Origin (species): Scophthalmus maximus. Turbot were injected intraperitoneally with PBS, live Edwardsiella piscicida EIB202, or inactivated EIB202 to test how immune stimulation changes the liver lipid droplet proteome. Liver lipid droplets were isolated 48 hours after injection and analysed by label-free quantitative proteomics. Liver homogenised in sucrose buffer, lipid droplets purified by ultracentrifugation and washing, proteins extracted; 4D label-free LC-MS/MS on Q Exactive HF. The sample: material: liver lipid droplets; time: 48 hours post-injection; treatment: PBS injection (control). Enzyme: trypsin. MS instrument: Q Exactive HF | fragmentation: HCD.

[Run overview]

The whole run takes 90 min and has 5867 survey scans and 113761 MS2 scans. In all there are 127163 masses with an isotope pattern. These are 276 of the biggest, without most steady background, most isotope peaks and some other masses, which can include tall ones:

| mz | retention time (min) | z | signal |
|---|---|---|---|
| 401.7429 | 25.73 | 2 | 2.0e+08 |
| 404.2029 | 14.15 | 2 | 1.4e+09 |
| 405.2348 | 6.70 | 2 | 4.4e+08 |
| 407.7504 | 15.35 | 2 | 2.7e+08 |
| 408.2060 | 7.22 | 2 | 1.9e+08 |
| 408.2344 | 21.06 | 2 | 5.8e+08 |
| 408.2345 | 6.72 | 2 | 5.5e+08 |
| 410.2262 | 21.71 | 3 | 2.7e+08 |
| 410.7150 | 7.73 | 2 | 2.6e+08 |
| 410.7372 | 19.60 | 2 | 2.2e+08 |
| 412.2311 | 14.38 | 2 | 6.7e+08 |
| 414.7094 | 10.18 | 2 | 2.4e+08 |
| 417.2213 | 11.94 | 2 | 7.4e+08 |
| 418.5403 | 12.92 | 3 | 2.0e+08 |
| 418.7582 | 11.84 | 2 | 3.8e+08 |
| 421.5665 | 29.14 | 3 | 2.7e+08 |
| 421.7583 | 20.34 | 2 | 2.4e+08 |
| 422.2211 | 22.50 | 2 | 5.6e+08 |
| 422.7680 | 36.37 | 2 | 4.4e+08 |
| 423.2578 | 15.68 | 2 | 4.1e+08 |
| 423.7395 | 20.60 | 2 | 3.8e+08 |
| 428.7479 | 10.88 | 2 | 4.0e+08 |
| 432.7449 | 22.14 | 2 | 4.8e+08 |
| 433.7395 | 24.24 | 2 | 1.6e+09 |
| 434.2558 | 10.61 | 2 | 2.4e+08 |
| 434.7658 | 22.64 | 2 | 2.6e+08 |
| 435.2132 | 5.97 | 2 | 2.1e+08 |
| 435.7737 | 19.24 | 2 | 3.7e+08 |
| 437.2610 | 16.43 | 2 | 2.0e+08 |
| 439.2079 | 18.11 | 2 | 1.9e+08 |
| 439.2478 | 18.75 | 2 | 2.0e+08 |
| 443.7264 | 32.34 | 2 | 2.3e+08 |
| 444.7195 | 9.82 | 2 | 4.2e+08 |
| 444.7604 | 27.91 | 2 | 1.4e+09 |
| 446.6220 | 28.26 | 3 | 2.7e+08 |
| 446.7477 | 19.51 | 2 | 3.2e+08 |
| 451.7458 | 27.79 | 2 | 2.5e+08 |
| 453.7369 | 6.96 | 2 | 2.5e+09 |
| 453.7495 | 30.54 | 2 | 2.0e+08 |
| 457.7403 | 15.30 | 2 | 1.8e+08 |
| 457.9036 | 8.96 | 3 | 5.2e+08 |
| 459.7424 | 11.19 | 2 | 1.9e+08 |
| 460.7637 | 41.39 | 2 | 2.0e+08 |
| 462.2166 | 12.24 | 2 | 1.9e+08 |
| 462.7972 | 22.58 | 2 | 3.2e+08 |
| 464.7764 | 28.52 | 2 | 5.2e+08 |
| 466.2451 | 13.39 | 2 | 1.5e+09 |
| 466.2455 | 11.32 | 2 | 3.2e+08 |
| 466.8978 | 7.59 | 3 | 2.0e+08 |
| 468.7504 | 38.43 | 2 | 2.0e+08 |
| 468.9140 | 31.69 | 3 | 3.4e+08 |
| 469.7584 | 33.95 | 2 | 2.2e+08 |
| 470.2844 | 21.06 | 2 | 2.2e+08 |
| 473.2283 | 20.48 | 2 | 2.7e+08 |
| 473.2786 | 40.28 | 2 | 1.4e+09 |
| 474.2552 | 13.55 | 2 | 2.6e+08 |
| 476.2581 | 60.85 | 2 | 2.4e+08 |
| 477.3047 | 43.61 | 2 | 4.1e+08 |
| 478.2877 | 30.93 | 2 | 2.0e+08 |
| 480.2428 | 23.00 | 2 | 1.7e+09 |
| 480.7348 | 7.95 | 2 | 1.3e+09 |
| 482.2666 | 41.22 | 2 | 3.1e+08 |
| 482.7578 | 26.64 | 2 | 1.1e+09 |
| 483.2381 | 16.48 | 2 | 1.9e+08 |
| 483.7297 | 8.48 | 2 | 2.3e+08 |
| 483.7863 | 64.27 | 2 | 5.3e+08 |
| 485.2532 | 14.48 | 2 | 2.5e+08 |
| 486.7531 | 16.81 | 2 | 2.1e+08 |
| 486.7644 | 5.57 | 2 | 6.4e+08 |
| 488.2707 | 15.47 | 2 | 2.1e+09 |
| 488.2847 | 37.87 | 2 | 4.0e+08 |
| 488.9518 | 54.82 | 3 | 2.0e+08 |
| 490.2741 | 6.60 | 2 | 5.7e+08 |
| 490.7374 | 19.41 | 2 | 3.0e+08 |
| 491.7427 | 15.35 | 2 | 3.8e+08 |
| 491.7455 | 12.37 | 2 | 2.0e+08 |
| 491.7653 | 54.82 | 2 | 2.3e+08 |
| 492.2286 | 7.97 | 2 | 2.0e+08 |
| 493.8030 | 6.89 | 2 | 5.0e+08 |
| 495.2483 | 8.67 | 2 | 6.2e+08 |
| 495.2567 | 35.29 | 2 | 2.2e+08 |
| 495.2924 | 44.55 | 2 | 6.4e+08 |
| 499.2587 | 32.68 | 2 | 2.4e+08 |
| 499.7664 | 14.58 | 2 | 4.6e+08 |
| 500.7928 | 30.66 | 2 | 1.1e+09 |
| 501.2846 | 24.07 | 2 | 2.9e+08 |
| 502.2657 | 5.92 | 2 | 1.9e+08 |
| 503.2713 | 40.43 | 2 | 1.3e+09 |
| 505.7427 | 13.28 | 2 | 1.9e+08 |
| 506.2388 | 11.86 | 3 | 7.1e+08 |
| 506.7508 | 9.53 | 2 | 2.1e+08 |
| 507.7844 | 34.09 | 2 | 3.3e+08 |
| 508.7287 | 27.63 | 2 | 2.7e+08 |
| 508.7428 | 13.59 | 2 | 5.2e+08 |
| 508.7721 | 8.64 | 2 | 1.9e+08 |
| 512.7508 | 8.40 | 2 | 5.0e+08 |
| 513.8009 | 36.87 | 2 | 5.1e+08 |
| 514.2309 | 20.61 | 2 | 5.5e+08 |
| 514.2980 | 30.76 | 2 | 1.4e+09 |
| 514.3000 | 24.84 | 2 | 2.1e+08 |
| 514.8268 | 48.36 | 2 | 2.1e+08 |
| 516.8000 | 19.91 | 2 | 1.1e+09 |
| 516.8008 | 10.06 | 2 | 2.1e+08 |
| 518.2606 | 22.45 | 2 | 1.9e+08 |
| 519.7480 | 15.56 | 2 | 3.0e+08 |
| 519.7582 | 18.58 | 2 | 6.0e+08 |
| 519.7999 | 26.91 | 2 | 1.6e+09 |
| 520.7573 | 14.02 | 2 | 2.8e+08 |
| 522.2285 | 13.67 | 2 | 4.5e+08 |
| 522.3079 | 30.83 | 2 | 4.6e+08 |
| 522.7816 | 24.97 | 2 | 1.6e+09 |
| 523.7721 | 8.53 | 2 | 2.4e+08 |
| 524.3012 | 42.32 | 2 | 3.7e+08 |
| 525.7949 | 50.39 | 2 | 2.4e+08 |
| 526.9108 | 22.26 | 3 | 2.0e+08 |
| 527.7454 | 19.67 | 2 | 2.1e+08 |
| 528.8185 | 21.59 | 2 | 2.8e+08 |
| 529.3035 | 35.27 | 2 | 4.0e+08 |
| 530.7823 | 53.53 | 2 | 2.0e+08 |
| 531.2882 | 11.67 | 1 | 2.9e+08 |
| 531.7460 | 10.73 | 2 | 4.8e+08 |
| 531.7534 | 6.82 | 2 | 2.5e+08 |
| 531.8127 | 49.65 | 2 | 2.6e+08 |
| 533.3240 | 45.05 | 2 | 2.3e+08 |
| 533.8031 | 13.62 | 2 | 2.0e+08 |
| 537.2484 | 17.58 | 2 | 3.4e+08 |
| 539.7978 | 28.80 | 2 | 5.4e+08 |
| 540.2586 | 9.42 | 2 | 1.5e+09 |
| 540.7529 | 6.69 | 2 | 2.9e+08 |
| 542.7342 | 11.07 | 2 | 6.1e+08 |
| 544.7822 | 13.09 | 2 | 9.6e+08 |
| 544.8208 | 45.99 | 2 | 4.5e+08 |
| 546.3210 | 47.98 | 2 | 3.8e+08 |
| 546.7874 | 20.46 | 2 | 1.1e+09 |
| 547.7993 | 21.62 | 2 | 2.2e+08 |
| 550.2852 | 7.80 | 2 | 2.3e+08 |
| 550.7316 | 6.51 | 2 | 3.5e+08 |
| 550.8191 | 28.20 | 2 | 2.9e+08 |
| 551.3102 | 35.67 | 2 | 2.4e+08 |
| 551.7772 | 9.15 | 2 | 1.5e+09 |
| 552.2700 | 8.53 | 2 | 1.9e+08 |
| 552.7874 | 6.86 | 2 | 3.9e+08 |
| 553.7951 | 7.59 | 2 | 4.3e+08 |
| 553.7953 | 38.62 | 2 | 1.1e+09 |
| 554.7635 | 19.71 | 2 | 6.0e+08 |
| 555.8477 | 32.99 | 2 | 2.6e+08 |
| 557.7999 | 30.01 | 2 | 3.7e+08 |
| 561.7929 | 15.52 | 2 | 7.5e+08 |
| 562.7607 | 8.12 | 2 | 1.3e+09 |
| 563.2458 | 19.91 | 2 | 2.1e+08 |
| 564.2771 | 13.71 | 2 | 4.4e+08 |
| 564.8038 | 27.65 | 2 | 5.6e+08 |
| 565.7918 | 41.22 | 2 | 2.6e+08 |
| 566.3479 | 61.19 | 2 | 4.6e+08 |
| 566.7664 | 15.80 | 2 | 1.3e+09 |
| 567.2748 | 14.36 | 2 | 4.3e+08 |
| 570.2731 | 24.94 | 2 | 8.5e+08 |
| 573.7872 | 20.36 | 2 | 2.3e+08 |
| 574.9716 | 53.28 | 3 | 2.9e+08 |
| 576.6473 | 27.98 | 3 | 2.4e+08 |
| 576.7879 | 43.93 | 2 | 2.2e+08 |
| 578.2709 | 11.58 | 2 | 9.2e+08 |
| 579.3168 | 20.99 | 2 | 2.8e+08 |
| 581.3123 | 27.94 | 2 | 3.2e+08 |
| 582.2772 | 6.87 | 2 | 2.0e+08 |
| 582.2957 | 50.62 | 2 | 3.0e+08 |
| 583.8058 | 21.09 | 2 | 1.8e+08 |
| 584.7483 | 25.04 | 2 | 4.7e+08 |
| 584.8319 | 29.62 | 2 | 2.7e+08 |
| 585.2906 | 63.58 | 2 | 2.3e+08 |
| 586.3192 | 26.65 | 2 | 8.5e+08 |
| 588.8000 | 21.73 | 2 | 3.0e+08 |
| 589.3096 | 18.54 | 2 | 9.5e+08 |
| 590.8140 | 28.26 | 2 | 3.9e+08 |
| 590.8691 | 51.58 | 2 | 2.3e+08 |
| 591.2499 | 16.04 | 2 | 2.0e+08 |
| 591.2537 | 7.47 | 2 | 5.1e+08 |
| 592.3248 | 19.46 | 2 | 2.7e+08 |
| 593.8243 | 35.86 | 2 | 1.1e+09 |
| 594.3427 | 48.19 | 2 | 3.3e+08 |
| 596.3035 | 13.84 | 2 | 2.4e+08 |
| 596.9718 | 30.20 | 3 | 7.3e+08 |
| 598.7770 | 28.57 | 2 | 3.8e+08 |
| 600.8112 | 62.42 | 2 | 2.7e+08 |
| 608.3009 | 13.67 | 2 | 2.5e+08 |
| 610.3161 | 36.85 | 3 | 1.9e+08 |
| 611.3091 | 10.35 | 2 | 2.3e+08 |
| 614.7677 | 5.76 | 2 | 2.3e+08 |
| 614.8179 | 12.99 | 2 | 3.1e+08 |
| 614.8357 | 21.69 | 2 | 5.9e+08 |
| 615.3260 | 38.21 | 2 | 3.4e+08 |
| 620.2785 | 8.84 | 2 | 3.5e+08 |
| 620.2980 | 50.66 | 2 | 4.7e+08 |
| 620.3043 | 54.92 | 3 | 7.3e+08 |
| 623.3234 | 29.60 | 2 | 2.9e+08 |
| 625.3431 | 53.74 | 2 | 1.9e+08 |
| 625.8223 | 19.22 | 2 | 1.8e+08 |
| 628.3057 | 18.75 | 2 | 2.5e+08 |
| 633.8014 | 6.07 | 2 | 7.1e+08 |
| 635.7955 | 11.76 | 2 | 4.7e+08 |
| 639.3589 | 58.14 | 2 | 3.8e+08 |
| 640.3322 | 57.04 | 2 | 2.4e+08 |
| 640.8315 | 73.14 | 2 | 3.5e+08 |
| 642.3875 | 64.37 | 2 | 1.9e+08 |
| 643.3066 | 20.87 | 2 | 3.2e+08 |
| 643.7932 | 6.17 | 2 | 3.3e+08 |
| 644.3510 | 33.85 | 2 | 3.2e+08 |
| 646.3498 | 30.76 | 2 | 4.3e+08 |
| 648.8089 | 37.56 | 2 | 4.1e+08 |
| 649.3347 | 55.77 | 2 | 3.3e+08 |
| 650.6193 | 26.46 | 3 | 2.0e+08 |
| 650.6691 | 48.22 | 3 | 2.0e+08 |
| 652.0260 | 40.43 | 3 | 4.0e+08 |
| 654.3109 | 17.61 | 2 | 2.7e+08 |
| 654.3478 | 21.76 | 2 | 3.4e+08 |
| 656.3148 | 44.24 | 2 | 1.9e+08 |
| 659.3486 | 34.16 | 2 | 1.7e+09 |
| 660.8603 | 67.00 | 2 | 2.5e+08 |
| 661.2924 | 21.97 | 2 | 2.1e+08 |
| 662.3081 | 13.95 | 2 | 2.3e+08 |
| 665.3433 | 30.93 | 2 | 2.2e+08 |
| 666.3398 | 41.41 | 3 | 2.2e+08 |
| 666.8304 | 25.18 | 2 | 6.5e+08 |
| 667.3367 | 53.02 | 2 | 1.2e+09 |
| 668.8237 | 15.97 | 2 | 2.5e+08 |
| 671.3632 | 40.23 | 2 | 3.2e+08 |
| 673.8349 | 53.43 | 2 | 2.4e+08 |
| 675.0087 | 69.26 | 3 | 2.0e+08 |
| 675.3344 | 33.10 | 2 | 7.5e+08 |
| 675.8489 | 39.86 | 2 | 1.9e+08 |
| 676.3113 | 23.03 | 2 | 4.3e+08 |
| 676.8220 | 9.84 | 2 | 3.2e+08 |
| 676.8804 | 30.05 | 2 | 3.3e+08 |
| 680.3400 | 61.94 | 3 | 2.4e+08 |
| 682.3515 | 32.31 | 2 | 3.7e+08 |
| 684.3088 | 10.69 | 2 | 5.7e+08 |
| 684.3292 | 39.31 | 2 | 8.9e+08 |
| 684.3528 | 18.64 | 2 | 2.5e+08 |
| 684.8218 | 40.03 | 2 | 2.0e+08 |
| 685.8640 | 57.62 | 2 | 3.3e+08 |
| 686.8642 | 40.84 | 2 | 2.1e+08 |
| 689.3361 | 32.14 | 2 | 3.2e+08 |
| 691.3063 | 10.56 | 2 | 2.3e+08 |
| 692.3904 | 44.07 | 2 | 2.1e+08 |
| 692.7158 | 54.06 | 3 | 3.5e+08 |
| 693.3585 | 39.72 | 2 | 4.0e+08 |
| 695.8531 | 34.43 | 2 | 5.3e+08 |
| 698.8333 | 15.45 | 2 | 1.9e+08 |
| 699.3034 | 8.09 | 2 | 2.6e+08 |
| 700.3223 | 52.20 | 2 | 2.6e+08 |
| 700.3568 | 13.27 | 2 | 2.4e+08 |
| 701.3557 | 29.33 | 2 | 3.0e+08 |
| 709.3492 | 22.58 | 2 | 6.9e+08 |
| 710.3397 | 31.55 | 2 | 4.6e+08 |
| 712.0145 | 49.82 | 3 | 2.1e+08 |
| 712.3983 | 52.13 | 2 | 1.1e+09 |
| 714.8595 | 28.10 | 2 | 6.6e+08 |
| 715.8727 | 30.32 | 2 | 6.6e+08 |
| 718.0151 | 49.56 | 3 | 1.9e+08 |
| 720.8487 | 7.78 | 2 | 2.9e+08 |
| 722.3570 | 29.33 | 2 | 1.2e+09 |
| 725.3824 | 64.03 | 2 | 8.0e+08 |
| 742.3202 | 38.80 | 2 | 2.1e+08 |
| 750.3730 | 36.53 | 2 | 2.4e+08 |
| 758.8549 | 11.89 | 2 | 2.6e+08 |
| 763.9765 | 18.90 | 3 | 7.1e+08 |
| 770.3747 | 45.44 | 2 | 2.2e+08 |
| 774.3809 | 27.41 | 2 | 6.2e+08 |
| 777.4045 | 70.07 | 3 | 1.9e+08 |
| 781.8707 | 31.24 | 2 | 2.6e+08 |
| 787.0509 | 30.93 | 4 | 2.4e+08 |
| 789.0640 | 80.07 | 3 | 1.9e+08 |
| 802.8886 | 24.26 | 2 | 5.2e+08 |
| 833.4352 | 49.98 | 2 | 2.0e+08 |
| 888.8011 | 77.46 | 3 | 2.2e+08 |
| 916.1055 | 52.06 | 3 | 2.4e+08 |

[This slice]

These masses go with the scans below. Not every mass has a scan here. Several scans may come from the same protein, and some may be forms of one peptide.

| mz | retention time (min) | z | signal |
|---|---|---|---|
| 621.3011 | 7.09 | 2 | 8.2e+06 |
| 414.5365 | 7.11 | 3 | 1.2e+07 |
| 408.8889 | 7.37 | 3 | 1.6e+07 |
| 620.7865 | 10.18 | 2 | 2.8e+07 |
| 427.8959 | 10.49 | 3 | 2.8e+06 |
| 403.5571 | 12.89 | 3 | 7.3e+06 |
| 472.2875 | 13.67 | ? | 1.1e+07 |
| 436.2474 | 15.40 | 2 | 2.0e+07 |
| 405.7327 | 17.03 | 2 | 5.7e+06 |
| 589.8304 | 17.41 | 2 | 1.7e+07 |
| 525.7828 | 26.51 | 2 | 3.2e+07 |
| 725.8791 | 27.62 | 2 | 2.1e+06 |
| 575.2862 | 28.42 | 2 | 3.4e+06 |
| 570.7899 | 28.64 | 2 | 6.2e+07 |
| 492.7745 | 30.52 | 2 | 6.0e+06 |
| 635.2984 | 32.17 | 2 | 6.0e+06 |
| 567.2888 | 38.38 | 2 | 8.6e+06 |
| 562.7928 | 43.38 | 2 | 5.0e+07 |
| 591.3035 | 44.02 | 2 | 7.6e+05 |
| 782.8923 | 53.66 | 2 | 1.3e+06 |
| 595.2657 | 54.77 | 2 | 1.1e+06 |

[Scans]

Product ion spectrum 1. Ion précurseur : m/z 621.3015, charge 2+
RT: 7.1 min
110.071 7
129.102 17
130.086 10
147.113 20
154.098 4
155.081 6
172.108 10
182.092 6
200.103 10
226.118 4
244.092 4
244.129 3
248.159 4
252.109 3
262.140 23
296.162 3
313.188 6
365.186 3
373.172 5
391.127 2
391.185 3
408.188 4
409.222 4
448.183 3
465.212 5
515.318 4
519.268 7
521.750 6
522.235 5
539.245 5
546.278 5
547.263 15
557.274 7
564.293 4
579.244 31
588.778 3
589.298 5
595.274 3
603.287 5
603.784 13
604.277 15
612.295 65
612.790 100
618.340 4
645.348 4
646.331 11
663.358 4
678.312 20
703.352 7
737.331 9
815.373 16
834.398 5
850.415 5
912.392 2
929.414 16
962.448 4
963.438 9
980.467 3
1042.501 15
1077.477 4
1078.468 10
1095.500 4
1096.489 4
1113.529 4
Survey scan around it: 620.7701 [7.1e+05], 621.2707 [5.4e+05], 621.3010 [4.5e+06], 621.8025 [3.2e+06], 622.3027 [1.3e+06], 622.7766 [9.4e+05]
First choice: QALNHVGMEDK
Probability: 99%
Protein: Kynurenine 3-monooxygenase (KMO, A0A2U9CD29)
Identified fragments: [(612.790, "prec-NH3 2+"), (612.295, "prec-H2O 2+"), (579.244, "y5"), (262.140, "y2"), (678.312, "y6"), (147.113, "y1"), (129.102, "y1-H2O"), (815.373, "y7"), (929.414, "y8"), (1042.501, "y9"), (547.263, "b5-NH3"), (646.331, "b6-NH3"), (172.108, "a2"), (1078.468, "b10-NH3"), (200.103, "b2"), (130.086, "y1-NH3"), (963.438, "b9-NH3"), (557.274, "y10 2+"), (110.071, "Imm-H"), (703.352, "b7-NH3"), (313.188, "b3"), (521.750, "y9 2+"), (182.092, "b2-H2O"), (465.212, "y8 2+"), (539.245, "b10-H2O 2+"), (834.398, "b8-NH3"), (546.278, "b5-H2O"), (373.172, "y3-H2O"), (1095.500, "b10"), (645.348, "b6-H2O"), (1077.477, "b10-H2O"), (663.358, "b6"), (1113.529, "y10"), (962.448, "b9-H2O"), (409.222, "b4-H2O"), (408.188, "y7 2+"), (564.293, "b5"), (252.109, "internal NH"), (980.467, "b9"), (391.185, "y3"), (244.129, "y2-H2O"), (296.162, "b3-NH3"), (912.392, "y8-NH3")]

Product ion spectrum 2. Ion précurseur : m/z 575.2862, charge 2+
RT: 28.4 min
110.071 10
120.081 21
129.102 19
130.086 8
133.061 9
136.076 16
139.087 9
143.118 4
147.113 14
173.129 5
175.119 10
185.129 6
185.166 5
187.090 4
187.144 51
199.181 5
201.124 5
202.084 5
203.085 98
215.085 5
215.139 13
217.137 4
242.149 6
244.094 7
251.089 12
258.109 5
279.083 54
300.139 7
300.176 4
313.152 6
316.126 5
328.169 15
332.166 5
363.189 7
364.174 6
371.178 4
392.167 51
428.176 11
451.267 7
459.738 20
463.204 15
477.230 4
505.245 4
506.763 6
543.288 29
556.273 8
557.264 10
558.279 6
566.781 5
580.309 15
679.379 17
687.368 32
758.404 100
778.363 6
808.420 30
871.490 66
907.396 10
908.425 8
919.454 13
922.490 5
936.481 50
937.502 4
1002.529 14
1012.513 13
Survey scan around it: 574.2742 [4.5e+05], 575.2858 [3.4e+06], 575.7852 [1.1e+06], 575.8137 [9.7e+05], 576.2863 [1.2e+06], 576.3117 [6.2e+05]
First choice: M(+15.99)MIALPNTDK
Probability: 95%
Protein: Kynurenine 3-monooxygenase (KMO, A0A2U9CD29)
Identified fragments: [(758.404, "y7"), (871.490, "y8"), (279.083, "b2"), (392.167, "b3"), (687.368, "y6"), (543.288, "prec-CH4SO 2+"), (129.102, "y1-H2O"), (328.169, "b3-CH4SO"), (463.204, "b4"), (1002.529, "y9"), (147.113, "y1"), (251.089, "a2"), (428.176, "internal PNTD"), (556.273, "y5-H2O"), (130.086, "y1-NH3"), (363.189, "y3"), (558.279, "b5-H2O"), (313.152, "internal PNT"), (364.174, "a3"), (185.129, "internal IA"), (215.085, "b2-CH4SO"), (477.230, "y4")]

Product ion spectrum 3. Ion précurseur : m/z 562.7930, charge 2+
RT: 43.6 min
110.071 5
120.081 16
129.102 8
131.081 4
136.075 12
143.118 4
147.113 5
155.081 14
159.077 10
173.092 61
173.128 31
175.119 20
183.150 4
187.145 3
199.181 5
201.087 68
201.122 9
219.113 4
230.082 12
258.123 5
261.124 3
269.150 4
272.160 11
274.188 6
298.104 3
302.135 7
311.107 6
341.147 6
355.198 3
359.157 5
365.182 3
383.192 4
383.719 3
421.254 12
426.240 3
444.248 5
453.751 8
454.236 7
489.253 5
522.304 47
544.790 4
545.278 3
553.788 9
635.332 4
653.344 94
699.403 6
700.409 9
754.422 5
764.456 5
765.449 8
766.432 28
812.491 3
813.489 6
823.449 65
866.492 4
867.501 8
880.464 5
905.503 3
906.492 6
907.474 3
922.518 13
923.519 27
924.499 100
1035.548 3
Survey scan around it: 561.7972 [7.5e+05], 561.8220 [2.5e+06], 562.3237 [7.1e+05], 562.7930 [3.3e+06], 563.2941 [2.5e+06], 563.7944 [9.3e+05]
First choice: AETGLMTFVR
Probability: 99%
Protein: Kynurenine 3-monooxygenase (KMO, A0A2U9CD29)
Identified fragments: [(924.499, "y8"), (653.344, "y5"), (201.087, "b2"), (823.449, "y7"), (173.092, "a2"), (522.304, "y4"), (766.432, "y6"), (175.119, "y1"), (120.081, "Imm-F"), (421.254, "y3"), (272.160, "internal TGL"), (159.077, "internal TG"), (553.788, "prec-H2O 2+"), (453.751, "y8-H2O 2+"), (302.135, "b3"), (341.147, "b4-H2O"), (906.492, "y8-H2O"), (274.188, "y2"), (359.157, "b4"), (131.081, "internal TG-CO"), (635.332, "y5-H2O"), (383.719, "y6 2+"), (907.474, "y8-NH3")]

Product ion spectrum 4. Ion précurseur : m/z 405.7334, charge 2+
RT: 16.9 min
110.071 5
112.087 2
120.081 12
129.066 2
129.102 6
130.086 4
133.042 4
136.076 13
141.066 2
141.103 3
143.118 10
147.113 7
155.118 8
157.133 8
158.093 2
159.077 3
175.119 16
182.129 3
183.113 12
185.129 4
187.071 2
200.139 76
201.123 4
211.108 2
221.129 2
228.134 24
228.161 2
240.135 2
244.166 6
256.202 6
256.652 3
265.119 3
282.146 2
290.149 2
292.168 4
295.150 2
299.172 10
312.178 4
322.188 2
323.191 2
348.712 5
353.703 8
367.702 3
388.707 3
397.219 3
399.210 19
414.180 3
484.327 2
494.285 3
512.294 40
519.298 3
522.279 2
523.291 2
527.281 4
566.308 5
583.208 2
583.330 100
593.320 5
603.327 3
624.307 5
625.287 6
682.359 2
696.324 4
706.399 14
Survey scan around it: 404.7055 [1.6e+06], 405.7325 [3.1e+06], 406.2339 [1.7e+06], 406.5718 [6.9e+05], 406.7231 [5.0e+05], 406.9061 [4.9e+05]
First choice: NLALSHR
Probability: 99%
Protein: Kynurenine 3-monooxygenase (KMO, A0A2U9CD29)
Identified fragments: [(583.330, "y5"), (200.139, "a2"), (512.294, "y4"), (228.134, "b2"), (399.210, "y3"), (175.119, "y1"), (183.113, "internal LS-H2O"), (299.172, "b3"), (157.133, "internal LA-CO"), (110.071, "Imm-H"), (348.712, "y6 2+"), (566.308, "y5-NH3"), (185.129, "internal LA"), (312.178, "y2"), (292.168, "y5 2+"), (201.123, "internal LS"), (397.219, "prec-NH3 2+"), (256.652, "y4 2+"), (494.285, "y4-H2O"), (282.146, "b3-NH3"), (158.093, "y1-NH3"), (295.150, "y2-NH3"), (211.108, "b2-NH3"), (112.087, "Imm-R-NH3")]

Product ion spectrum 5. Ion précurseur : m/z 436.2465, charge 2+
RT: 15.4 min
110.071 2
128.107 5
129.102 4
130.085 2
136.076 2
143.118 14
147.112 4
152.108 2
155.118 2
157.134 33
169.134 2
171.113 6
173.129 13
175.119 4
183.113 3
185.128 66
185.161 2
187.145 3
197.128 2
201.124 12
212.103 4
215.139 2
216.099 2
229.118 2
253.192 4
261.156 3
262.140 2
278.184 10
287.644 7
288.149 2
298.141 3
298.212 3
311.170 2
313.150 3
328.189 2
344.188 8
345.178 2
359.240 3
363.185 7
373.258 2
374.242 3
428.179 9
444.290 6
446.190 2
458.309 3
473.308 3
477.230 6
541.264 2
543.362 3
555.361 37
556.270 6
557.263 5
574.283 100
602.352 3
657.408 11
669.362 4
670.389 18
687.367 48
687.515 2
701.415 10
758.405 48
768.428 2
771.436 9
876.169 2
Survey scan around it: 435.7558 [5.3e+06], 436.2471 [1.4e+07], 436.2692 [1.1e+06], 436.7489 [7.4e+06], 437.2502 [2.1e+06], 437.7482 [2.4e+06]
Against scan 2, this peptide measures about 278.08 Da lighter. The peaks in common include that scan's y1, y3, y4, y6 and y7. Moved by the same mass: scan 2's b4 to 185.128 (b2 here).
First choice: IALPNTDK
Probability: 99%
Protein: Kynurenine 3-monooxygenase (KMO, A0A2U9CD29)
Identified fragments: [(574.283, "y5"), (185.128, "b2"), (758.405, "y7"), (687.367, "y6"), (157.134, "a2"), (428.179, "internal PNTD"), (344.188, "y6 2+"), (363.185, "y3"), (287.644, "y5 2+"), (477.230, "y4"), (556.270, "y5-H2O"), (669.362, "y6-H2O"), (129.102, "y1-H2O"), (212.103, "internal PN"), (147.112, "y1"), (298.212, "b3"), (313.150, "internal PNT"), (262.140, "y2"), (130.085, "y1-NH3"), (345.178, "y3-H2O"), (216.099, "internal NT")]

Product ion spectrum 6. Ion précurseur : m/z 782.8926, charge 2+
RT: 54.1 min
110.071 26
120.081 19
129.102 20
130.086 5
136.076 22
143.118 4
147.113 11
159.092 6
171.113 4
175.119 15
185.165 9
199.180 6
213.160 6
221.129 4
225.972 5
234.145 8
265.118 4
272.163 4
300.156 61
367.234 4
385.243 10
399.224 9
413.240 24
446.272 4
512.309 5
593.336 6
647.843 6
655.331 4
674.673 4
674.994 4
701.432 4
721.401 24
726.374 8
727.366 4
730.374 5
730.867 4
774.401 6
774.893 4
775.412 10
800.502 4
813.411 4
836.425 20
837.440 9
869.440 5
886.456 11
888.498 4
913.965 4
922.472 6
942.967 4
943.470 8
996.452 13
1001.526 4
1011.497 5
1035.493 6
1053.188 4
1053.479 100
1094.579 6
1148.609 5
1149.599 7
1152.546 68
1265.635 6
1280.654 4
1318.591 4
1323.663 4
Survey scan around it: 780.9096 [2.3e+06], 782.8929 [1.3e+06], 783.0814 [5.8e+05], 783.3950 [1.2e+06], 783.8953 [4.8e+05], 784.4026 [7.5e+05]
First choice: ADLIVGC(+57.02)DGAFSAIR
Probability: 99%
Protein: Kynurenine 3-monooxygenase (KMO, A0A2U9CD29)
Identified fragments: [(1053.479, "y10"), (1152.546, "y11"), (300.156, "b3"), (721.401, "y7"), (413.240, "b4"), (836.425, "y8"), (120.081, "Imm-F"), (175.119, "y1"), (996.452, "y9"), (385.243, "a4"), (185.165, "internal IV-CO"), (213.160, "internal IV"), (1265.635, "y12"), (593.336, "y5"), (512.309, "b5"), (446.272, "y4"), (272.163, "a3")]

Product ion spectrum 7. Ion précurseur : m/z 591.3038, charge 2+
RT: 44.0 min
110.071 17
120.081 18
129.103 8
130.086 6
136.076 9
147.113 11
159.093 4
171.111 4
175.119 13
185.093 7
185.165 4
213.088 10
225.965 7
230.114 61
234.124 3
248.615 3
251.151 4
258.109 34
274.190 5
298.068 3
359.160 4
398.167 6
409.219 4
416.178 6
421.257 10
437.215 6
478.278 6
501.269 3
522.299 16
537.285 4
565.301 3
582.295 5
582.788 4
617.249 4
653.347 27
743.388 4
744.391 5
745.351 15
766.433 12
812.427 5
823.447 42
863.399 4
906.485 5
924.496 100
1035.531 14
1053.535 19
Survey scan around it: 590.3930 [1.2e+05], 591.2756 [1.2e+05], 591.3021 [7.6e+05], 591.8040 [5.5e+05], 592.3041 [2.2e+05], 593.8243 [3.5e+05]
Against scan 3, the neutral mass is about 57.02 Da heavier. The peaks in common include that scan's y1, y2, y3, y4, y5, y6, y7 and y8. Shifted by that mass: that scan's b2 to 258.109, b3 to 359.160, b4 to 416.178.
First choice: (+57.02)-AETGLMTFVR
Probability: 85%
Protein: Kynurenine 3-monooxygenase (KMO, A0A2U9CD29)
Identified fragments: [(924.496, "y8"), (230.114, "a2"), (823.447, "y7"), (258.109, "b2"), (653.347, "y5"), (1053.535, "y9"), (120.081, "Imm-F"), (522.299, "y4"), (1035.531, "y9-H2O"), (175.119, "y1"), (766.433, "y6"), (421.257, "y3"), (398.167, "b4-H2O"), (416.178, "b4"), (582.295, "prec-H2O 2+"), (906.485, "y8-H2O"), (274.190, "y2"), (359.160, "b3"), (582.788, "prec-NH3 2+"), (171.111, "internal GL")]

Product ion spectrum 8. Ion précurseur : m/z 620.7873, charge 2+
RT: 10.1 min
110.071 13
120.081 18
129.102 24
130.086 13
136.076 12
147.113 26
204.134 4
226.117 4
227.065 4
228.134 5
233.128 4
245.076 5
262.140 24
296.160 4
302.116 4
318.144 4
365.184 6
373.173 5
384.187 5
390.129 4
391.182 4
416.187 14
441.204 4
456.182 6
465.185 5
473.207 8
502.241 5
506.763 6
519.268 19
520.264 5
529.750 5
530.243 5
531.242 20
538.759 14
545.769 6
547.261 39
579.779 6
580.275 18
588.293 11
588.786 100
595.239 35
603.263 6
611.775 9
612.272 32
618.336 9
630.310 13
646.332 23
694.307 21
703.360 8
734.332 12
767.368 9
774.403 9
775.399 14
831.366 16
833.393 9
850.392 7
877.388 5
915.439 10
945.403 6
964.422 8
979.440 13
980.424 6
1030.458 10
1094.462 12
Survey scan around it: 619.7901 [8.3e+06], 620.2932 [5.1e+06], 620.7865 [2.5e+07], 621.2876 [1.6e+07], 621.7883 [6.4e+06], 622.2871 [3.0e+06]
Compared with scan 1, the neutral mass is about 1.03 Da lighter. The peaks in common include that scan's y1, y2 and y3. Moved by the same mass: that scan's b10 to 1094.462.
First choice: (-17.03)-QALNHVGM(+15.99)EDK
Probability: 99%
Protein: Kynurenine 3-monooxygenase (KMO, A0A2U9CD29)
Identified fragments: [(588.786, "prec-CH4SO 2+"), (547.261, "b5"), (595.239, "y5"), (612.272, "prec-NH3 2+"), (147.113, "y1"), (262.140, "y2"), (129.102, "y1-H2O"), (646.332, "b6"), (694.307, "y6"), (531.242, "y5-CH4SO"), (519.268, "a5"), (831.366, "y7"), (416.187, "y7 2+"), (110.071, "Imm-H"), (630.310, "y6-CH4SO"), (130.086, "y1-NH3"), (1094.462, "b10"), (1030.458, "b10-CH4SO"), (767.368, "y7-CH4SO"), (611.775, "prec-H2O 2+"), (618.336, "a6"), (473.207, "y8 2+"), (850.392, "b8"), (945.403, "y8"), (529.750, "y9 2+"), (245.076, "internal ED"), (228.134, "internal LN"), (384.187, "y7-CH4SO 2+"), (373.173, "y3-H2O"), (296.160, "b3"), (227.065, "internal ED-H2O"), (391.182, "y3")]

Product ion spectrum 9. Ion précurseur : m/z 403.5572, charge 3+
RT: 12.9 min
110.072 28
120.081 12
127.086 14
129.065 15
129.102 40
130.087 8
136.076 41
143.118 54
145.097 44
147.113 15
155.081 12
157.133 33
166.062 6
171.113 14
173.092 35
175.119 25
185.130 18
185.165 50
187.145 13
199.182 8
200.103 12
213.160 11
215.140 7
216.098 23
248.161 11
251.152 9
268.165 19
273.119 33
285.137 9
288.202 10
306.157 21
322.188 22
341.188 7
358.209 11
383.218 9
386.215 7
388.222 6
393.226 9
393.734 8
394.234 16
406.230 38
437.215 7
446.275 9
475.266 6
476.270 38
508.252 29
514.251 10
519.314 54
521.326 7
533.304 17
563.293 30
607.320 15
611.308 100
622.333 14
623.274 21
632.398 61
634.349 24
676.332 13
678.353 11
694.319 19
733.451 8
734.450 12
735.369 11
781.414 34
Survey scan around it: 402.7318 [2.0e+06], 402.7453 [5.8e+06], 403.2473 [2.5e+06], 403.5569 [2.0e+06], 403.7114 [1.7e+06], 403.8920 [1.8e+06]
First choice: IVSQGIPMHAR
Probability: 99%
Protein: Kynurenine 3-monooxygenase (KMO, A0A2U9CD29)
Identified fragments: [(611.308, "y5"), (185.165, "a2"), (781.414, "y7"), (273.119, "internal SQG"), (110.072, "Imm-H"), (175.119, "y1"), (306.157, "y5 2+"), (268.165, "internal GIP"), (213.160, "b2"), (514.251, "y4"), (383.218, "y3")]

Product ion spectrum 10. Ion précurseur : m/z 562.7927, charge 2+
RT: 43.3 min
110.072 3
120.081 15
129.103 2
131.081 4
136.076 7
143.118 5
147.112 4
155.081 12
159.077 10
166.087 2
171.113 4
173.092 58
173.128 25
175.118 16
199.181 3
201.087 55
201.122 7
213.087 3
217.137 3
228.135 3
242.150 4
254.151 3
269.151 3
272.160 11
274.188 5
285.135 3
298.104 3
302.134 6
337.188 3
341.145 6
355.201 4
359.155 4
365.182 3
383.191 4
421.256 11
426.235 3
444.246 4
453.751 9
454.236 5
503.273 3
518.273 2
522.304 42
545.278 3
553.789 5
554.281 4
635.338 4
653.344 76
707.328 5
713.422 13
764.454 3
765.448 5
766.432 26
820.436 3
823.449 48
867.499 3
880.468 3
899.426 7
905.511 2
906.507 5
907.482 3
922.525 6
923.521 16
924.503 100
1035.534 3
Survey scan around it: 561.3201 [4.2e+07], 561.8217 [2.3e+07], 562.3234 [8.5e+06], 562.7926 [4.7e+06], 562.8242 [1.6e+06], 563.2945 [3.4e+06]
Same precursor as scan 3 and at about the same time. The peaks in common include scan 3's y1, y2, y3, y4, y5, y6, y7 and y8.
First choice: AETGLMTFVR
Probability: 99%
Protein: Kynurenine 3-monooxygenase (KMO, A0A2U9CD29)
Identified fragments: [(924.503, "y8"), (653.344, "y5"), (173.092, "a2"), (201.087, "b2"), (823.449, "y7"), (522.304, "y4"), (766.432, "y6"), (175.118, "y1"), (120.081, "Imm-F"), (421.256, "y3"), (272.160, "internal TGL"), (159.077, "internal TG"), (453.751, "y8-H2O 2+"), (302.134, "b3"), (341.145, "b4-H2O"), (553.789, "prec-H2O 2+"), (274.188, "y2"), (143.118, "internal GL-CO"), (171.113, "internal GL"), (554.281, "prec-NH3 2+"), (131.081, "internal TG-CO"), (635.338, "y5-H2O"), (359.155, "b4"), (254.151, "internal TGL-H2O"), (1035.534, "y9-H2O"), (518.273, "y9-H2O 2+")]

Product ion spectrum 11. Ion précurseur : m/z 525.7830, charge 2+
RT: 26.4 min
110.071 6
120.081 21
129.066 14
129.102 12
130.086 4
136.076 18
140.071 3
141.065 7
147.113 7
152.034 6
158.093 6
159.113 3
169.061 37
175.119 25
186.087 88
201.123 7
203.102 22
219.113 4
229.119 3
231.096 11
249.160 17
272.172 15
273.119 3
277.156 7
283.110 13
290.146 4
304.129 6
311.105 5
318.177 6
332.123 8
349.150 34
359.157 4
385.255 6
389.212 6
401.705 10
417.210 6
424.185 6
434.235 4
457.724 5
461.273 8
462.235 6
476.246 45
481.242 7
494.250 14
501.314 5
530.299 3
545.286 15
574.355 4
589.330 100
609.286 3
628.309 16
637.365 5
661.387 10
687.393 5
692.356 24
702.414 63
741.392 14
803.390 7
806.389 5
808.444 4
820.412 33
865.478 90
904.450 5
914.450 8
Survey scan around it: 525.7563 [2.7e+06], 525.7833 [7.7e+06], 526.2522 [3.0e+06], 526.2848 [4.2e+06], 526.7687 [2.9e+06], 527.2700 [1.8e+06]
First choice: GQYILSVDR
Probability: 99%
Protein: Kynurenine 3-monooxygenase (KMO, A0A2U9CD29)
Identified fragments: [(589.330, "y5"), (865.478, "y7"), (186.087, "b2"), (702.414, "y6"), (476.246, "y4"), (169.061, "b2-NH3"), (349.150, "b3"), (175.119, "y1"), (136.076, "Imm-Y"), (249.160, "internal YI-CO"), (332.123, "b3-NH3"), (277.156, "internal YI"), (201.123, "internal LS"), (389.212, "y3"), (158.093, "a2"), (462.235, "b4"), (290.146, "y2"), (273.119, "y2-NH3")]

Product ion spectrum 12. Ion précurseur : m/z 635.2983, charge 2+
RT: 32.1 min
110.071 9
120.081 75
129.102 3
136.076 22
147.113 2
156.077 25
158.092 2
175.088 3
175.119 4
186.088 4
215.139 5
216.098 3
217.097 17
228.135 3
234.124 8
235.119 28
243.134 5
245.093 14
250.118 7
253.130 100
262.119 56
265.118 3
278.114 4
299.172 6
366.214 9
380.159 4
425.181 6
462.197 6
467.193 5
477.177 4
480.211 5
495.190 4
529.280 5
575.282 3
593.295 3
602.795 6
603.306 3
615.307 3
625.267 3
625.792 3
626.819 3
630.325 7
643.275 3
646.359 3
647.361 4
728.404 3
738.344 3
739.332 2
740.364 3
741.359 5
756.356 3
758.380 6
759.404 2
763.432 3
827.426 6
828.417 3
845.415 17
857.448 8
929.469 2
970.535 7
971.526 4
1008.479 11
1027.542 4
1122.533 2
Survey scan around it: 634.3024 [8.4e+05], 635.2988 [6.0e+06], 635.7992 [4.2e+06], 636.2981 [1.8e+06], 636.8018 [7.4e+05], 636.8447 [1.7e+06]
First choice: FNYSQTYIPH
Probability: 99%
Protein: Kynurenine 3-monooxygenase (KMO, A0A2U9CD29)
Identified fragments: [(253.130, "y2"), (120.081, "Imm-F"), (262.119, "b2"), (235.119, "y2-H2O"), (156.077, "y1"), (136.076, "Imm-Y"), (845.415, "y7"), (245.093, "b2-NH3"), (1008.479, "y8"), (366.214, "y3"), (110.071, "Imm-H"), (234.124, "a2"), (630.325, "y5"), (250.118, "internal NY-CO"), (758.380, "y6"), (425.181, "b3"), (529.280, "y4"), (480.211, "internal YSQT"), (741.359, "y6-NH3"), (278.114, "internal NY"), (495.190, "b4-NH3"), (265.118, "internal TY"), (216.098, "internal SQ")]

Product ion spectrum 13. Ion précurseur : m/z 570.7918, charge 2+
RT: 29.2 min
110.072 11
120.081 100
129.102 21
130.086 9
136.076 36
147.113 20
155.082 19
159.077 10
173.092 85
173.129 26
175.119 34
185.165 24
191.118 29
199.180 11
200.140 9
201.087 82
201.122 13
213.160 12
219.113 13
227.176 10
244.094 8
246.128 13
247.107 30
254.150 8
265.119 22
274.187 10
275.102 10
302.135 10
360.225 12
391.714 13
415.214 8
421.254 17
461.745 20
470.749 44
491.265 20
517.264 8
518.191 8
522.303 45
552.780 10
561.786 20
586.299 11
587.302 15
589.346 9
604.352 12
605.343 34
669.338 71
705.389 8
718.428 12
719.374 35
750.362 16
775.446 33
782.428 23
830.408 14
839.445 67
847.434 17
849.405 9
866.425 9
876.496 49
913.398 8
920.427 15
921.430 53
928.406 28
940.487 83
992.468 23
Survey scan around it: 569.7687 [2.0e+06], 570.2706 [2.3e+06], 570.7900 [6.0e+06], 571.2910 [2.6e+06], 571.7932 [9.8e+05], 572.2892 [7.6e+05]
Compared with scan 3, the neutral mass is about 16.00 Da heavier. Recurring here: scan 3's b2, b3, y1, y2, y3 and y4. Moved by the same mass, divided by the ion's charge: scan 3's y5 to 669.338, y6 to 782.428, y6 2+ to 391.714, y7 to 839.445, y8 to 940.487.
First choice: AETGLM(+15.99)TFVR
Probability: 99%
Protein: Kynurenine 3-monooxygenase (KMO, A0A2U9CD29)
Identified fragments: [(120.081, "Imm-F"), (173.092, "a2"), (940.487, "y8"), (201.087, "b2"), (669.338, "y5"), (839.445, "y7"), (876.496, "y8-CH4SO"), (522.303, "y4"), (470.749, "y8 2+"), (605.343, "y5-CH4SO"), (175.119, "y1"), (775.446, "y7-CH4SO"), (782.428, "y6"), (461.745, "y8-H2O 2+"), (561.786, "prec-H2O 2+"), (421.254, "y3"), (391.714, "y6 2+"), (718.428, "y6-CH4SO"), (159.077, "internal TG"), (302.135, "b3"), (274.187, "y2")]

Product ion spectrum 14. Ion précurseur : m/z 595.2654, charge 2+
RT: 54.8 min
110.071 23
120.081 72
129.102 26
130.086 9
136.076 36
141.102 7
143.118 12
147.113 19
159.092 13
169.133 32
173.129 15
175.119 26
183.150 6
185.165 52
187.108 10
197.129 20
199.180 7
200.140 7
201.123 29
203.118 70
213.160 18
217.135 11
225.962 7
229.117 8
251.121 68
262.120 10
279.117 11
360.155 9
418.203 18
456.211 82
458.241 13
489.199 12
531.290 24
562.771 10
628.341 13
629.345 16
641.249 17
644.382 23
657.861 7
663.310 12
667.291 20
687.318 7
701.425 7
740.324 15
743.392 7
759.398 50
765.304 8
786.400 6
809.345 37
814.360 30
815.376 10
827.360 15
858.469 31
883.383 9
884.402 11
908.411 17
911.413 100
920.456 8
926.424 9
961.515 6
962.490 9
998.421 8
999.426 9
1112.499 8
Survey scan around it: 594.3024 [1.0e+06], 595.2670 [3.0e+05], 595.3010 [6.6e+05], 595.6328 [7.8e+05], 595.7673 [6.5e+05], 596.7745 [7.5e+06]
First choice: FMPFDEFEK
Probability: 98%
Protein: Kynurenine 3-monooxygenase (KMO, A0A2U9CD29)
Identified fragments: [(911.413, "y7"), (456.211, "y7 2+"), (120.081, "Imm-F"), (251.121, "a2"), (814.360, "y6"), (129.102, "y1-H2O"), (667.291, "y5"), (147.113, "y1"), (489.199, "internal PFDE"), (279.117, "b2"), (360.155, "internal PFD"), (130.086, "y1-NH3"), (765.304, "internal PFDEFE")]

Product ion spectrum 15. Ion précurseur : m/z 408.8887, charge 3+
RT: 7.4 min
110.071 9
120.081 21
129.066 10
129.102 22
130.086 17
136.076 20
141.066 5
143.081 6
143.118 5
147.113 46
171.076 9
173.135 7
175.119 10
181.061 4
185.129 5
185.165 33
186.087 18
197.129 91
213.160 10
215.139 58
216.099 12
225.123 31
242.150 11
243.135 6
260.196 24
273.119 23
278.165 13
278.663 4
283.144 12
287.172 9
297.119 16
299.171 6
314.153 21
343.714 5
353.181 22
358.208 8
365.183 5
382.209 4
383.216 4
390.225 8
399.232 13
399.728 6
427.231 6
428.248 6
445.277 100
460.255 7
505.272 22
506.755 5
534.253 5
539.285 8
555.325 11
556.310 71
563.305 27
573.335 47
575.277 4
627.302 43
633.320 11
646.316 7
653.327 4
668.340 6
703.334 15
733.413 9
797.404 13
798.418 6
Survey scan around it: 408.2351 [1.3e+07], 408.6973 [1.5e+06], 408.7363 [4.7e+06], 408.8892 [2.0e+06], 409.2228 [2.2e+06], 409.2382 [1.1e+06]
Compared with scan 9, the neutral mass is about 15.99 Da heavier. The peaks in common include that scan's b2, y1 and y3. Shifted by that mass, divided by the ion's charge: scan 9's y5 to 627.302, y5 2+ to 314.153, y7 to 797.404.
First choice: IVSQGIPM(+15.99)HAR
Probability: 90%
Protein: Kynurenine 3-monooxygenase (KMO, A0A2U9CD29)
Identified fragments: [(627.302, "y5"), (185.165, "a2"), (563.305, "y5-CH4SO"), (314.153, "y5 2+"), (797.404, "y7"), (213.160, "b2"), (175.119, "y1"), (733.413, "y7-CH4SO"), (110.071, "Imm-H"), (428.248, "b4"), (506.755, "y9 2+"), (383.216, "y3")]

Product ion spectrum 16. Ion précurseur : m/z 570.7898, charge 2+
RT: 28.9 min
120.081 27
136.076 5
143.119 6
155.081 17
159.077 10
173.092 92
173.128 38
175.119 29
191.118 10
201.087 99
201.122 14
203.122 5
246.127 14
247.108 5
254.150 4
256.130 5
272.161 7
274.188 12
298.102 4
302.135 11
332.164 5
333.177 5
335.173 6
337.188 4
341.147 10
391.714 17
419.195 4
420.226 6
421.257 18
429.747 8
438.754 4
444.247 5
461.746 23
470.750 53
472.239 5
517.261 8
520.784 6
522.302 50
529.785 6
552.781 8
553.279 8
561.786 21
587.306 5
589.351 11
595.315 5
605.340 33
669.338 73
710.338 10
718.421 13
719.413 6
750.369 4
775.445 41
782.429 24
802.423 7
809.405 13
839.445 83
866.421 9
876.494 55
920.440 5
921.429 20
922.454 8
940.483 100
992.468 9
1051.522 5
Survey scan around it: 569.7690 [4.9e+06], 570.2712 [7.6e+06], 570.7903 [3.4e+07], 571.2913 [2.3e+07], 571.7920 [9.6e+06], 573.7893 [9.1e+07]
Same precursor as scan 13 and at about the same time. Recurring here: scan 13's y3, y4, y5, y6, y6 2+, y7, y8 and y8 2+.
First choice: AETGLM(+15.99)TFVR
Probability: 99%
Protein: Kynurenine 3-monooxygenase (KMO, A0A2U9CD29)
Identified fragments: [(940.483, "y8"), (201.087, "b2"), (173.092, "a2"), (839.445, "y7"), (669.338, "y5"), (876.494, "y8-CH4SO"), (470.750, "y8 2+"), (522.302, "y4"), (775.445, "y7-CH4SO"), (605.340, "y5-CH4SO"), (175.119, "y1"), (120.081, "Imm-F"), (782.429, "y6"), (461.746, "y8-H2O 2+"), (561.786, "prec-H2O 2+"), (421.257, "y3"), (391.714, "y6 2+"), (718.421, "y6-CH4SO"), (274.188, "y2"), (302.135, "b3"), (159.077, "internal TG"), (341.147, "b4-H2O"), (272.161, "internal TGL"), (420.226, "y7 2+"), (335.173, "y5 2+"), (444.247, "a5"), (1051.522, "y9-H2O"), (472.239, "b5"), (419.195, "internal TGLM(+15.99)"), (254.150, "internal TGL-H2O"), (438.754, "y8-CH4SO 2+")]

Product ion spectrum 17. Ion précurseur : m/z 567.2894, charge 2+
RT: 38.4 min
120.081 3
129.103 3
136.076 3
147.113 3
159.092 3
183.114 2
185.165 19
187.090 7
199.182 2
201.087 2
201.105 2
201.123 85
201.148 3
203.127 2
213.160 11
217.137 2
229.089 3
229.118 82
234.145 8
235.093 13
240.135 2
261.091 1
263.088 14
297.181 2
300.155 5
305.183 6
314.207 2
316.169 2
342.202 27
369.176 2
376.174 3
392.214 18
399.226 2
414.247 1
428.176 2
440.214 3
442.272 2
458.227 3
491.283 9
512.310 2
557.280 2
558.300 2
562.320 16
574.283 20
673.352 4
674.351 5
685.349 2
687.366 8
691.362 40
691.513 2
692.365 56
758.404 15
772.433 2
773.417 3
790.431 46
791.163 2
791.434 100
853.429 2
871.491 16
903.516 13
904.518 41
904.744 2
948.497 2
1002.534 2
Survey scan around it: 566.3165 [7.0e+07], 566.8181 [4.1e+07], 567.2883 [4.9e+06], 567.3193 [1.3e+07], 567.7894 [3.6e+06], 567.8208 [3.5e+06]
Compared with scan 2, this peptide measures about 15.99 Da lighter. Shared peaks include that scan's y1, y6, y7, y8 and y9. Moved by the same mass: that scan's b2 to 263.088, b3 to 376.174.
First choice: MMIALPNTDK
Probability: 90%
Protein: Kynurenine 3-monooxygenase (KMO, A0A2U9CD29)
Identified fragments: [(574.283, "y5"), (871.491, "y8"), (758.404, "y7"), (263.088, "b2"), (235.093, "a2"), (687.366, "y6"), (376.174, "b3"), (147.113, "y1"), (129.103, "y1-H2O"), (1002.534, "y9")]

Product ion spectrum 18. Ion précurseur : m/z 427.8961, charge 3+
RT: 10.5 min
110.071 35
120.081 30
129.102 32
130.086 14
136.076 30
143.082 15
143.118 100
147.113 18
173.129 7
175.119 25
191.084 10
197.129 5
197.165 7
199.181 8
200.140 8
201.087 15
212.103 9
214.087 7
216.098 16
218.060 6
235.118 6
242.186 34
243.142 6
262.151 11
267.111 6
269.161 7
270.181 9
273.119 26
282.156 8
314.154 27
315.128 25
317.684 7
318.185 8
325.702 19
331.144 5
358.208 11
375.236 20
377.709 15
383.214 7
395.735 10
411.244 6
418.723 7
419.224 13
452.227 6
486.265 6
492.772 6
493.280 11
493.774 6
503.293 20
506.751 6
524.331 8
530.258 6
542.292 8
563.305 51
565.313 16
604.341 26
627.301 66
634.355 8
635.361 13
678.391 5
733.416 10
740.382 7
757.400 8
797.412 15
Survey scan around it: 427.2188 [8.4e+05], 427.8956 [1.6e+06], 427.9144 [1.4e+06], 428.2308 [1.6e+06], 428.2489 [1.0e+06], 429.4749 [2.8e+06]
Relative to scan 15, the neutral mass is about 57.02 Da heavier. The peaks in common include scan 15's y1, y3, y5, y5 2+, y7 and y9 2+. Moved by the same mass: that scan's b2 to 270.181.
First choice: (+57.02)-IVSQGIPM(+15.99)HAR
Probability: 70%
Protein: Kynurenine 3-monooxygenase (KMO, A0A2U9CD29), if the peptide is right
Identified fragments: [(143.118, "a1"), (627.301, "y5"), (563.305, "y5-CH4SO"), (110.071, "Imm-H"), (242.186, "a2"), (314.154, "y5 2+"), (273.119, "internal SQG"), (175.119, "y1"), (797.412, "y7"), (270.181, "b2"), (542.292, "b5"), (282.156, "y5-CH4SO 2+"), (740.382, "y6"), (383.214, "y3"), (506.751, "y9 2+")]

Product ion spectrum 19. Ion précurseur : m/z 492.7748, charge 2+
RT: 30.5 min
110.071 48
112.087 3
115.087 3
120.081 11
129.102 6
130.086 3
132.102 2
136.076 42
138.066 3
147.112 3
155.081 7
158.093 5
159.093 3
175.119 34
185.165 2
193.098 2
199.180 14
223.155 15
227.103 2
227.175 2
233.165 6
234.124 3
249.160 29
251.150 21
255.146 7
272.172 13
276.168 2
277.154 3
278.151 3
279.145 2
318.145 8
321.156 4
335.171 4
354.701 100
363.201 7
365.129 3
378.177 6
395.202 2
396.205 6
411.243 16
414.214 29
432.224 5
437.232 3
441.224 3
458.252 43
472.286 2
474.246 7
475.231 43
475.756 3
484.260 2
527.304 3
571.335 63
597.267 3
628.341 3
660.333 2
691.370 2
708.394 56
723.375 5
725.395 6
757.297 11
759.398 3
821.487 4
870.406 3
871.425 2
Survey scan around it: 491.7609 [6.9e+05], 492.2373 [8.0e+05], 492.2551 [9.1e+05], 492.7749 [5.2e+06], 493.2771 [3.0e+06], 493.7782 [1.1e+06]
First choice: YLHIWPR
Probability: 99%
Protein: Kynurenine 3-monooxygenase (KMO, A0A2U9CD29)
Identified fragments: [(354.701, "y5 2+"), (571.335, "y4"), (708.394, "y5"), (110.071, "Imm-H"), (458.252, "y3"), (136.076, "Imm-Y"), (175.119, "y1"), (414.214, "b3"), (249.160, "a2"), (251.150, "internal LH"), (411.243, "y6 2+"), (223.155, "internal LH-CO"), (272.172, "y2"), (255.146, "y2-NH3"), (396.205, "b3-H2O"), (158.093, "y1-NH3"), (277.154, "b2"), (112.087, "Imm-R-NH3"), (437.232, "internal HIW"), (159.093, "Imm-W"), (441.224, "y3-NH3"), (484.260, "prec-NH3 2+"), (691.370, "y5-NH3")]

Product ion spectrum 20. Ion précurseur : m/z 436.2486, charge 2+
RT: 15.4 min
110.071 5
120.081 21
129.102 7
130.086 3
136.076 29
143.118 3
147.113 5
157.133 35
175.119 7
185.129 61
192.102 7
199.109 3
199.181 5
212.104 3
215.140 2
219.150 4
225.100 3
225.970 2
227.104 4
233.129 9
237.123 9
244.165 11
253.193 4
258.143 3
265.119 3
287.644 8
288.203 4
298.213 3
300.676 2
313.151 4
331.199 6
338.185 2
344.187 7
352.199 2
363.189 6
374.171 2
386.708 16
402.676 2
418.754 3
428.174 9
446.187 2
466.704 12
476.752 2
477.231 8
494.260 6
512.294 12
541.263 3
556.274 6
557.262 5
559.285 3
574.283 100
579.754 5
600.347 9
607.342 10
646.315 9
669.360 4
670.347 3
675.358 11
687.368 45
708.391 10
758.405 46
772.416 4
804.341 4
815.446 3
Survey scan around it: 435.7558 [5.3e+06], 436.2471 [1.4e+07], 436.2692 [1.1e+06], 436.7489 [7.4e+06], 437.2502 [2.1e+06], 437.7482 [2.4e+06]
Same precursor as scan 5 and at about the same time. Shared peaks include scan 5's y1, y3, y4, y5, y5 2+, y6, y6 2+ and y7.
First choice: IALPNTDK
Probability: 99%
Protein: Kynurenine 3-monooxygenase (KMO, A0A2U9CD29)
Identified fragments: [(574.283, "y5"), (185.129, "b2"), (758.405, "y7"), (687.368, "y6"), (157.133, "a2"), (428.174, "internal PNTD"), (477.231, "y4"), (287.644, "y5 2+"), (344.187, "y6 2+"), (129.102, "y1-H2O"), (363.189, "y3"), (556.274, "y5-H2O"), (557.262, "y5-NH3"), (147.113, "y1"), (669.360, "y6-H2O"), (313.151, "internal PNT"), (212.104, "internal PN"), (298.213, "b3"), (130.086, "y1-NH3"), (670.347, "y6-NH3")]

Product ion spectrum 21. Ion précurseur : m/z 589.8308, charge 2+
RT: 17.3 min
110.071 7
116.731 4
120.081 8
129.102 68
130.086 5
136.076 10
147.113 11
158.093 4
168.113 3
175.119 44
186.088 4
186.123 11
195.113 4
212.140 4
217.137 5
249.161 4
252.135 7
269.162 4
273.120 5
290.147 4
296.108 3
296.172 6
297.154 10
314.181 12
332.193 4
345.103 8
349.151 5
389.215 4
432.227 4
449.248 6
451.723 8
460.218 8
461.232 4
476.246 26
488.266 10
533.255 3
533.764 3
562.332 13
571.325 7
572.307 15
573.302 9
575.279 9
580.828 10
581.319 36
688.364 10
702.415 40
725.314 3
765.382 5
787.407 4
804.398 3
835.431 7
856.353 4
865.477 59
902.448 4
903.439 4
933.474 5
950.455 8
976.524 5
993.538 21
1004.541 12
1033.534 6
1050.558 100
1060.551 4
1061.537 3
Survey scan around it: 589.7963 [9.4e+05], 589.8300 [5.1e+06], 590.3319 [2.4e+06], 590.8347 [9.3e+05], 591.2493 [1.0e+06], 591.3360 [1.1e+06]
Relative to scan 11, the neutral mass is about 128.10 Da heavier. Shared peaks include scan 11's y1, y2, y3, y4, y6 and y7. Shifted by that mass: that scan's b2 to 314.181 (b3 here).
First choice: KGQYILSVDR
Probability: 99%
Protein: Kynurenine 3-monooxygenase (KMO, A0A2U9CD29)
Identified fragments: [(1050.558, "y9"), (865.477, "y7"), (175.119, "y1"), (702.415, "y6"), (581.319, "prec-NH3 2+"), (476.246, "y4"), (993.538, "y8"), (572.307, "y5-NH3"), (1004.541, "b9"), (314.181, "b3"), (186.123, "b2"), (297.154, "b3-NH3"), (136.076, "Imm-Y"), (488.266, "y8-H2O 2+"), (580.828, "prec-H2O 2+"), (573.302, "b5-NH3"), (460.218, "b4-NH3"), (571.325, "y5-H2O"), (1033.534, "y9-NH3"), (296.172, "b3-H2O"), (273.120, "y2-NH3"), (349.151, "internal GQY"), (186.088, "internal GQ"), (290.147, "y2"), (389.215, "y3"), (158.093, "y1-NH3"), (168.113, "b2-H2O")]

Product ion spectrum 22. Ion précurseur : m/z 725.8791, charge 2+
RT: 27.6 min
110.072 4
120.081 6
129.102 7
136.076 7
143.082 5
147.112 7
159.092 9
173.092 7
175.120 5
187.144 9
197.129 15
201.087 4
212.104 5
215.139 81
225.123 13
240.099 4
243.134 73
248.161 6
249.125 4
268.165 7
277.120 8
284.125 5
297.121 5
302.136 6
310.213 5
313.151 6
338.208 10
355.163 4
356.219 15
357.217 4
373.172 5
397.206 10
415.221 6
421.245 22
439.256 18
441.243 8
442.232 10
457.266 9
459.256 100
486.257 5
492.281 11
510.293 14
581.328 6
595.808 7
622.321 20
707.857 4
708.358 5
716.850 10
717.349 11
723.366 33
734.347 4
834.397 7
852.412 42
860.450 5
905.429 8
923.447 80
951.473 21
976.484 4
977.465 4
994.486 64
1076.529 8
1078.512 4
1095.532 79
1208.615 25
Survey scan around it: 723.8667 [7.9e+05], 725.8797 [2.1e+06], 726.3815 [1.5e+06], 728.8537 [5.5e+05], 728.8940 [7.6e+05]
First choice: ELLTAAETYPNTK
Probability: 90%
Protein: Kynurenine 3-monooxygenase (KMO, A0A2U9CD29)
Identified fragments: [(459.256, "y4"), (215.139, "a2"), (923.447, "y8"), (1095.532, "y10"), (243.134, "b2"), (994.486, "y9"), (852.412, "y7"), (723.366, "y6"), (1208.615, "y11"), (622.321, "y5"), (439.256, "b4-H2O"), (356.219, "b3"), (510.293, "b5-H2O"), (225.123, "b2-H2O"), (442.232, "y4-NH3"), (338.208, "b3-H2O"), (457.266, "b4"), (441.243, "y4-H2O"), (905.429, "y8-H2O"), (129.102, "y1-H2O"), (136.076, "Imm-Y"), (147.112, "y1"), (173.092, "internal TA"), (834.397, "y7-H2O"), (595.808, "y11-H2O 2+"), (581.328, "b6-H2O"), (248.161, "y2"), (302.136, "internal AET"), (313.151, "internal PNT"), (212.104, "internal PN"), (143.082, "internal AA"), (284.125, "internal AET-H2O"), (373.172, "internal TAAE"), (1078.512, "y10-NH3"), (201.087, "internal AE"), (977.465, "y9-NH3")]

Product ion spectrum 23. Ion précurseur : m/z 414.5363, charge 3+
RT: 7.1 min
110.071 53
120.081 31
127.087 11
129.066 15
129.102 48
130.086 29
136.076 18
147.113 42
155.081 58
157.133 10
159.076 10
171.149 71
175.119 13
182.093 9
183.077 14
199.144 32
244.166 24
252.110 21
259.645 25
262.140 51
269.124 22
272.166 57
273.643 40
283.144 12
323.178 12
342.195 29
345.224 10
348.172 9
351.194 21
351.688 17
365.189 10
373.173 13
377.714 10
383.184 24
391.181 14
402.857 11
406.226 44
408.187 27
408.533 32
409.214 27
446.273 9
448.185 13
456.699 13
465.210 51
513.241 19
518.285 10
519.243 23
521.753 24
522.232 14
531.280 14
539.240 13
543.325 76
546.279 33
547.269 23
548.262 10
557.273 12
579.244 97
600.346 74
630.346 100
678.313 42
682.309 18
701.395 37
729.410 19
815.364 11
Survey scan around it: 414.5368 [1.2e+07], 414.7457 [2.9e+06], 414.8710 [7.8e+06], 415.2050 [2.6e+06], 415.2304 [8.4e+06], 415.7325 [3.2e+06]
Same neutral mass as scan 1, in a different charge state and at about the same time. Recurring here: scan 1's y3, y5, y6, y7, y7 2+, y8 2+, y9 2+ and y10 2+.
First choice: QALNHVGMEDK
Probability: 99%
Protein: Kynurenine 3-monooxygenase (KMO, A0A2U9CD29)
Identified fragments: [(579.244, "y5"), (110.071, "Imm-H"), (262.140, "y2"), (465.210, "y8 2+"), (129.102, "y1-H2O"), (147.113, "y1"), (678.313, "y6"), (273.643, "b5-H2O 2+"), (546.279, "b5-H2O"), (408.533, "prec-H2O 3+"), (130.086, "y1-NH3"), (408.187, "y7 2+"), (409.214, "b4-H2O"), (521.753, "y9 2+"), (547.269, "b5-NH3"), (252.110, "internal NH"), (513.241, "y9-NH3 2+"), (351.688, "b7-H2O 2+"), (522.232, "y4"), (391.181, "y3"), (183.077, "b2-NH3"), (373.173, "y3-H2O"), (539.240, "b10-H2O 2+"), (456.699, "y8-NH3 2+"), (557.273, "y10 2+"), (323.178, "b6-H2O 2+"), (815.364, "y7"), (548.262, "y10-H2O 2+"), (348.172, "y9 3+"), (182.093, "b2-H2O")]
Likely co-fragmented peptide: GATGPTGLR, 2+, precursor 415.23. Ions: b2 129.066, y1 175.119, y3 345.224, y4 446.273, y5 543.325, y6 600.346, y7 701.395

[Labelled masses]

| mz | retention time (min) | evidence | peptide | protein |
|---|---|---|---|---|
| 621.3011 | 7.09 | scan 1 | QALNHVGMEDK | KMO |
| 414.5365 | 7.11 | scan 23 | QALNHVGMEDK | KMO |
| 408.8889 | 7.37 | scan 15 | IVSQGIPM(+15.99)HAR | KMO |
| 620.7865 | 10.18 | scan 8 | (-17.03)-QALNHVGM(+15.99)EDK | KMO |
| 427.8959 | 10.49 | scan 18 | (+57.02)-IVSQGIPM(+15.99)HAR (uncertain) | KMO, if the peptide is right |
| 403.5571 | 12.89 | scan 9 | IVSQGIPMHAR | KMO |
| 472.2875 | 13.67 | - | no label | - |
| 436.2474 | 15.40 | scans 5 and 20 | IALPNTDK | KMO |
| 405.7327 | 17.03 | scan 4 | NLALSHR | KMO |
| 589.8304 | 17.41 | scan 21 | KGQYILSVDR | KMO |
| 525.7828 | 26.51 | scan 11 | GQYILSVDR | KMO |
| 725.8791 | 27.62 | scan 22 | ELLTAAETYPNTK | KMO |
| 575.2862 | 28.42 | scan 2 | M(+15.99)MIALPNTDK | KMO |
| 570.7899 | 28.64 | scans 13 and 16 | AETGLM(+15.99)TFVR | KMO |
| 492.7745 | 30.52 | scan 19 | YLHIWPR | KMO |
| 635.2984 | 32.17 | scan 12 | FNYSQTYIPH | KMO |
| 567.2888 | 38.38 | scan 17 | MMIALPNTDK | KMO |
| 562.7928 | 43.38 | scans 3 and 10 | AETGLMTFVR | KMO |
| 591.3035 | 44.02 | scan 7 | (+57.02)-AETGLMTFVR | KMO |
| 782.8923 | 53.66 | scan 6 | ADLIVGC(+57.02)DGAFSAIR | KMO |
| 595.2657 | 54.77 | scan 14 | FMPFDEFEK | KMO |

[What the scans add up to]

- Scans 1, 2, 3, 4, 5, 6, 7, 8, 9, 10, 11, 12, 13, 14, 15, 16, 17, 19, 20, 21, 22 and 23: 13 peptides of Kynurenine 3-monooxygenase (KMO, A0A2U9CD29). These scans cover residues 58-64, 67-88, 105-114, 120-132, 144-153, 163-177, 186-195, 215-221, 225-234 and 241-249 of its 471 residues. Scan 18 may belong here too.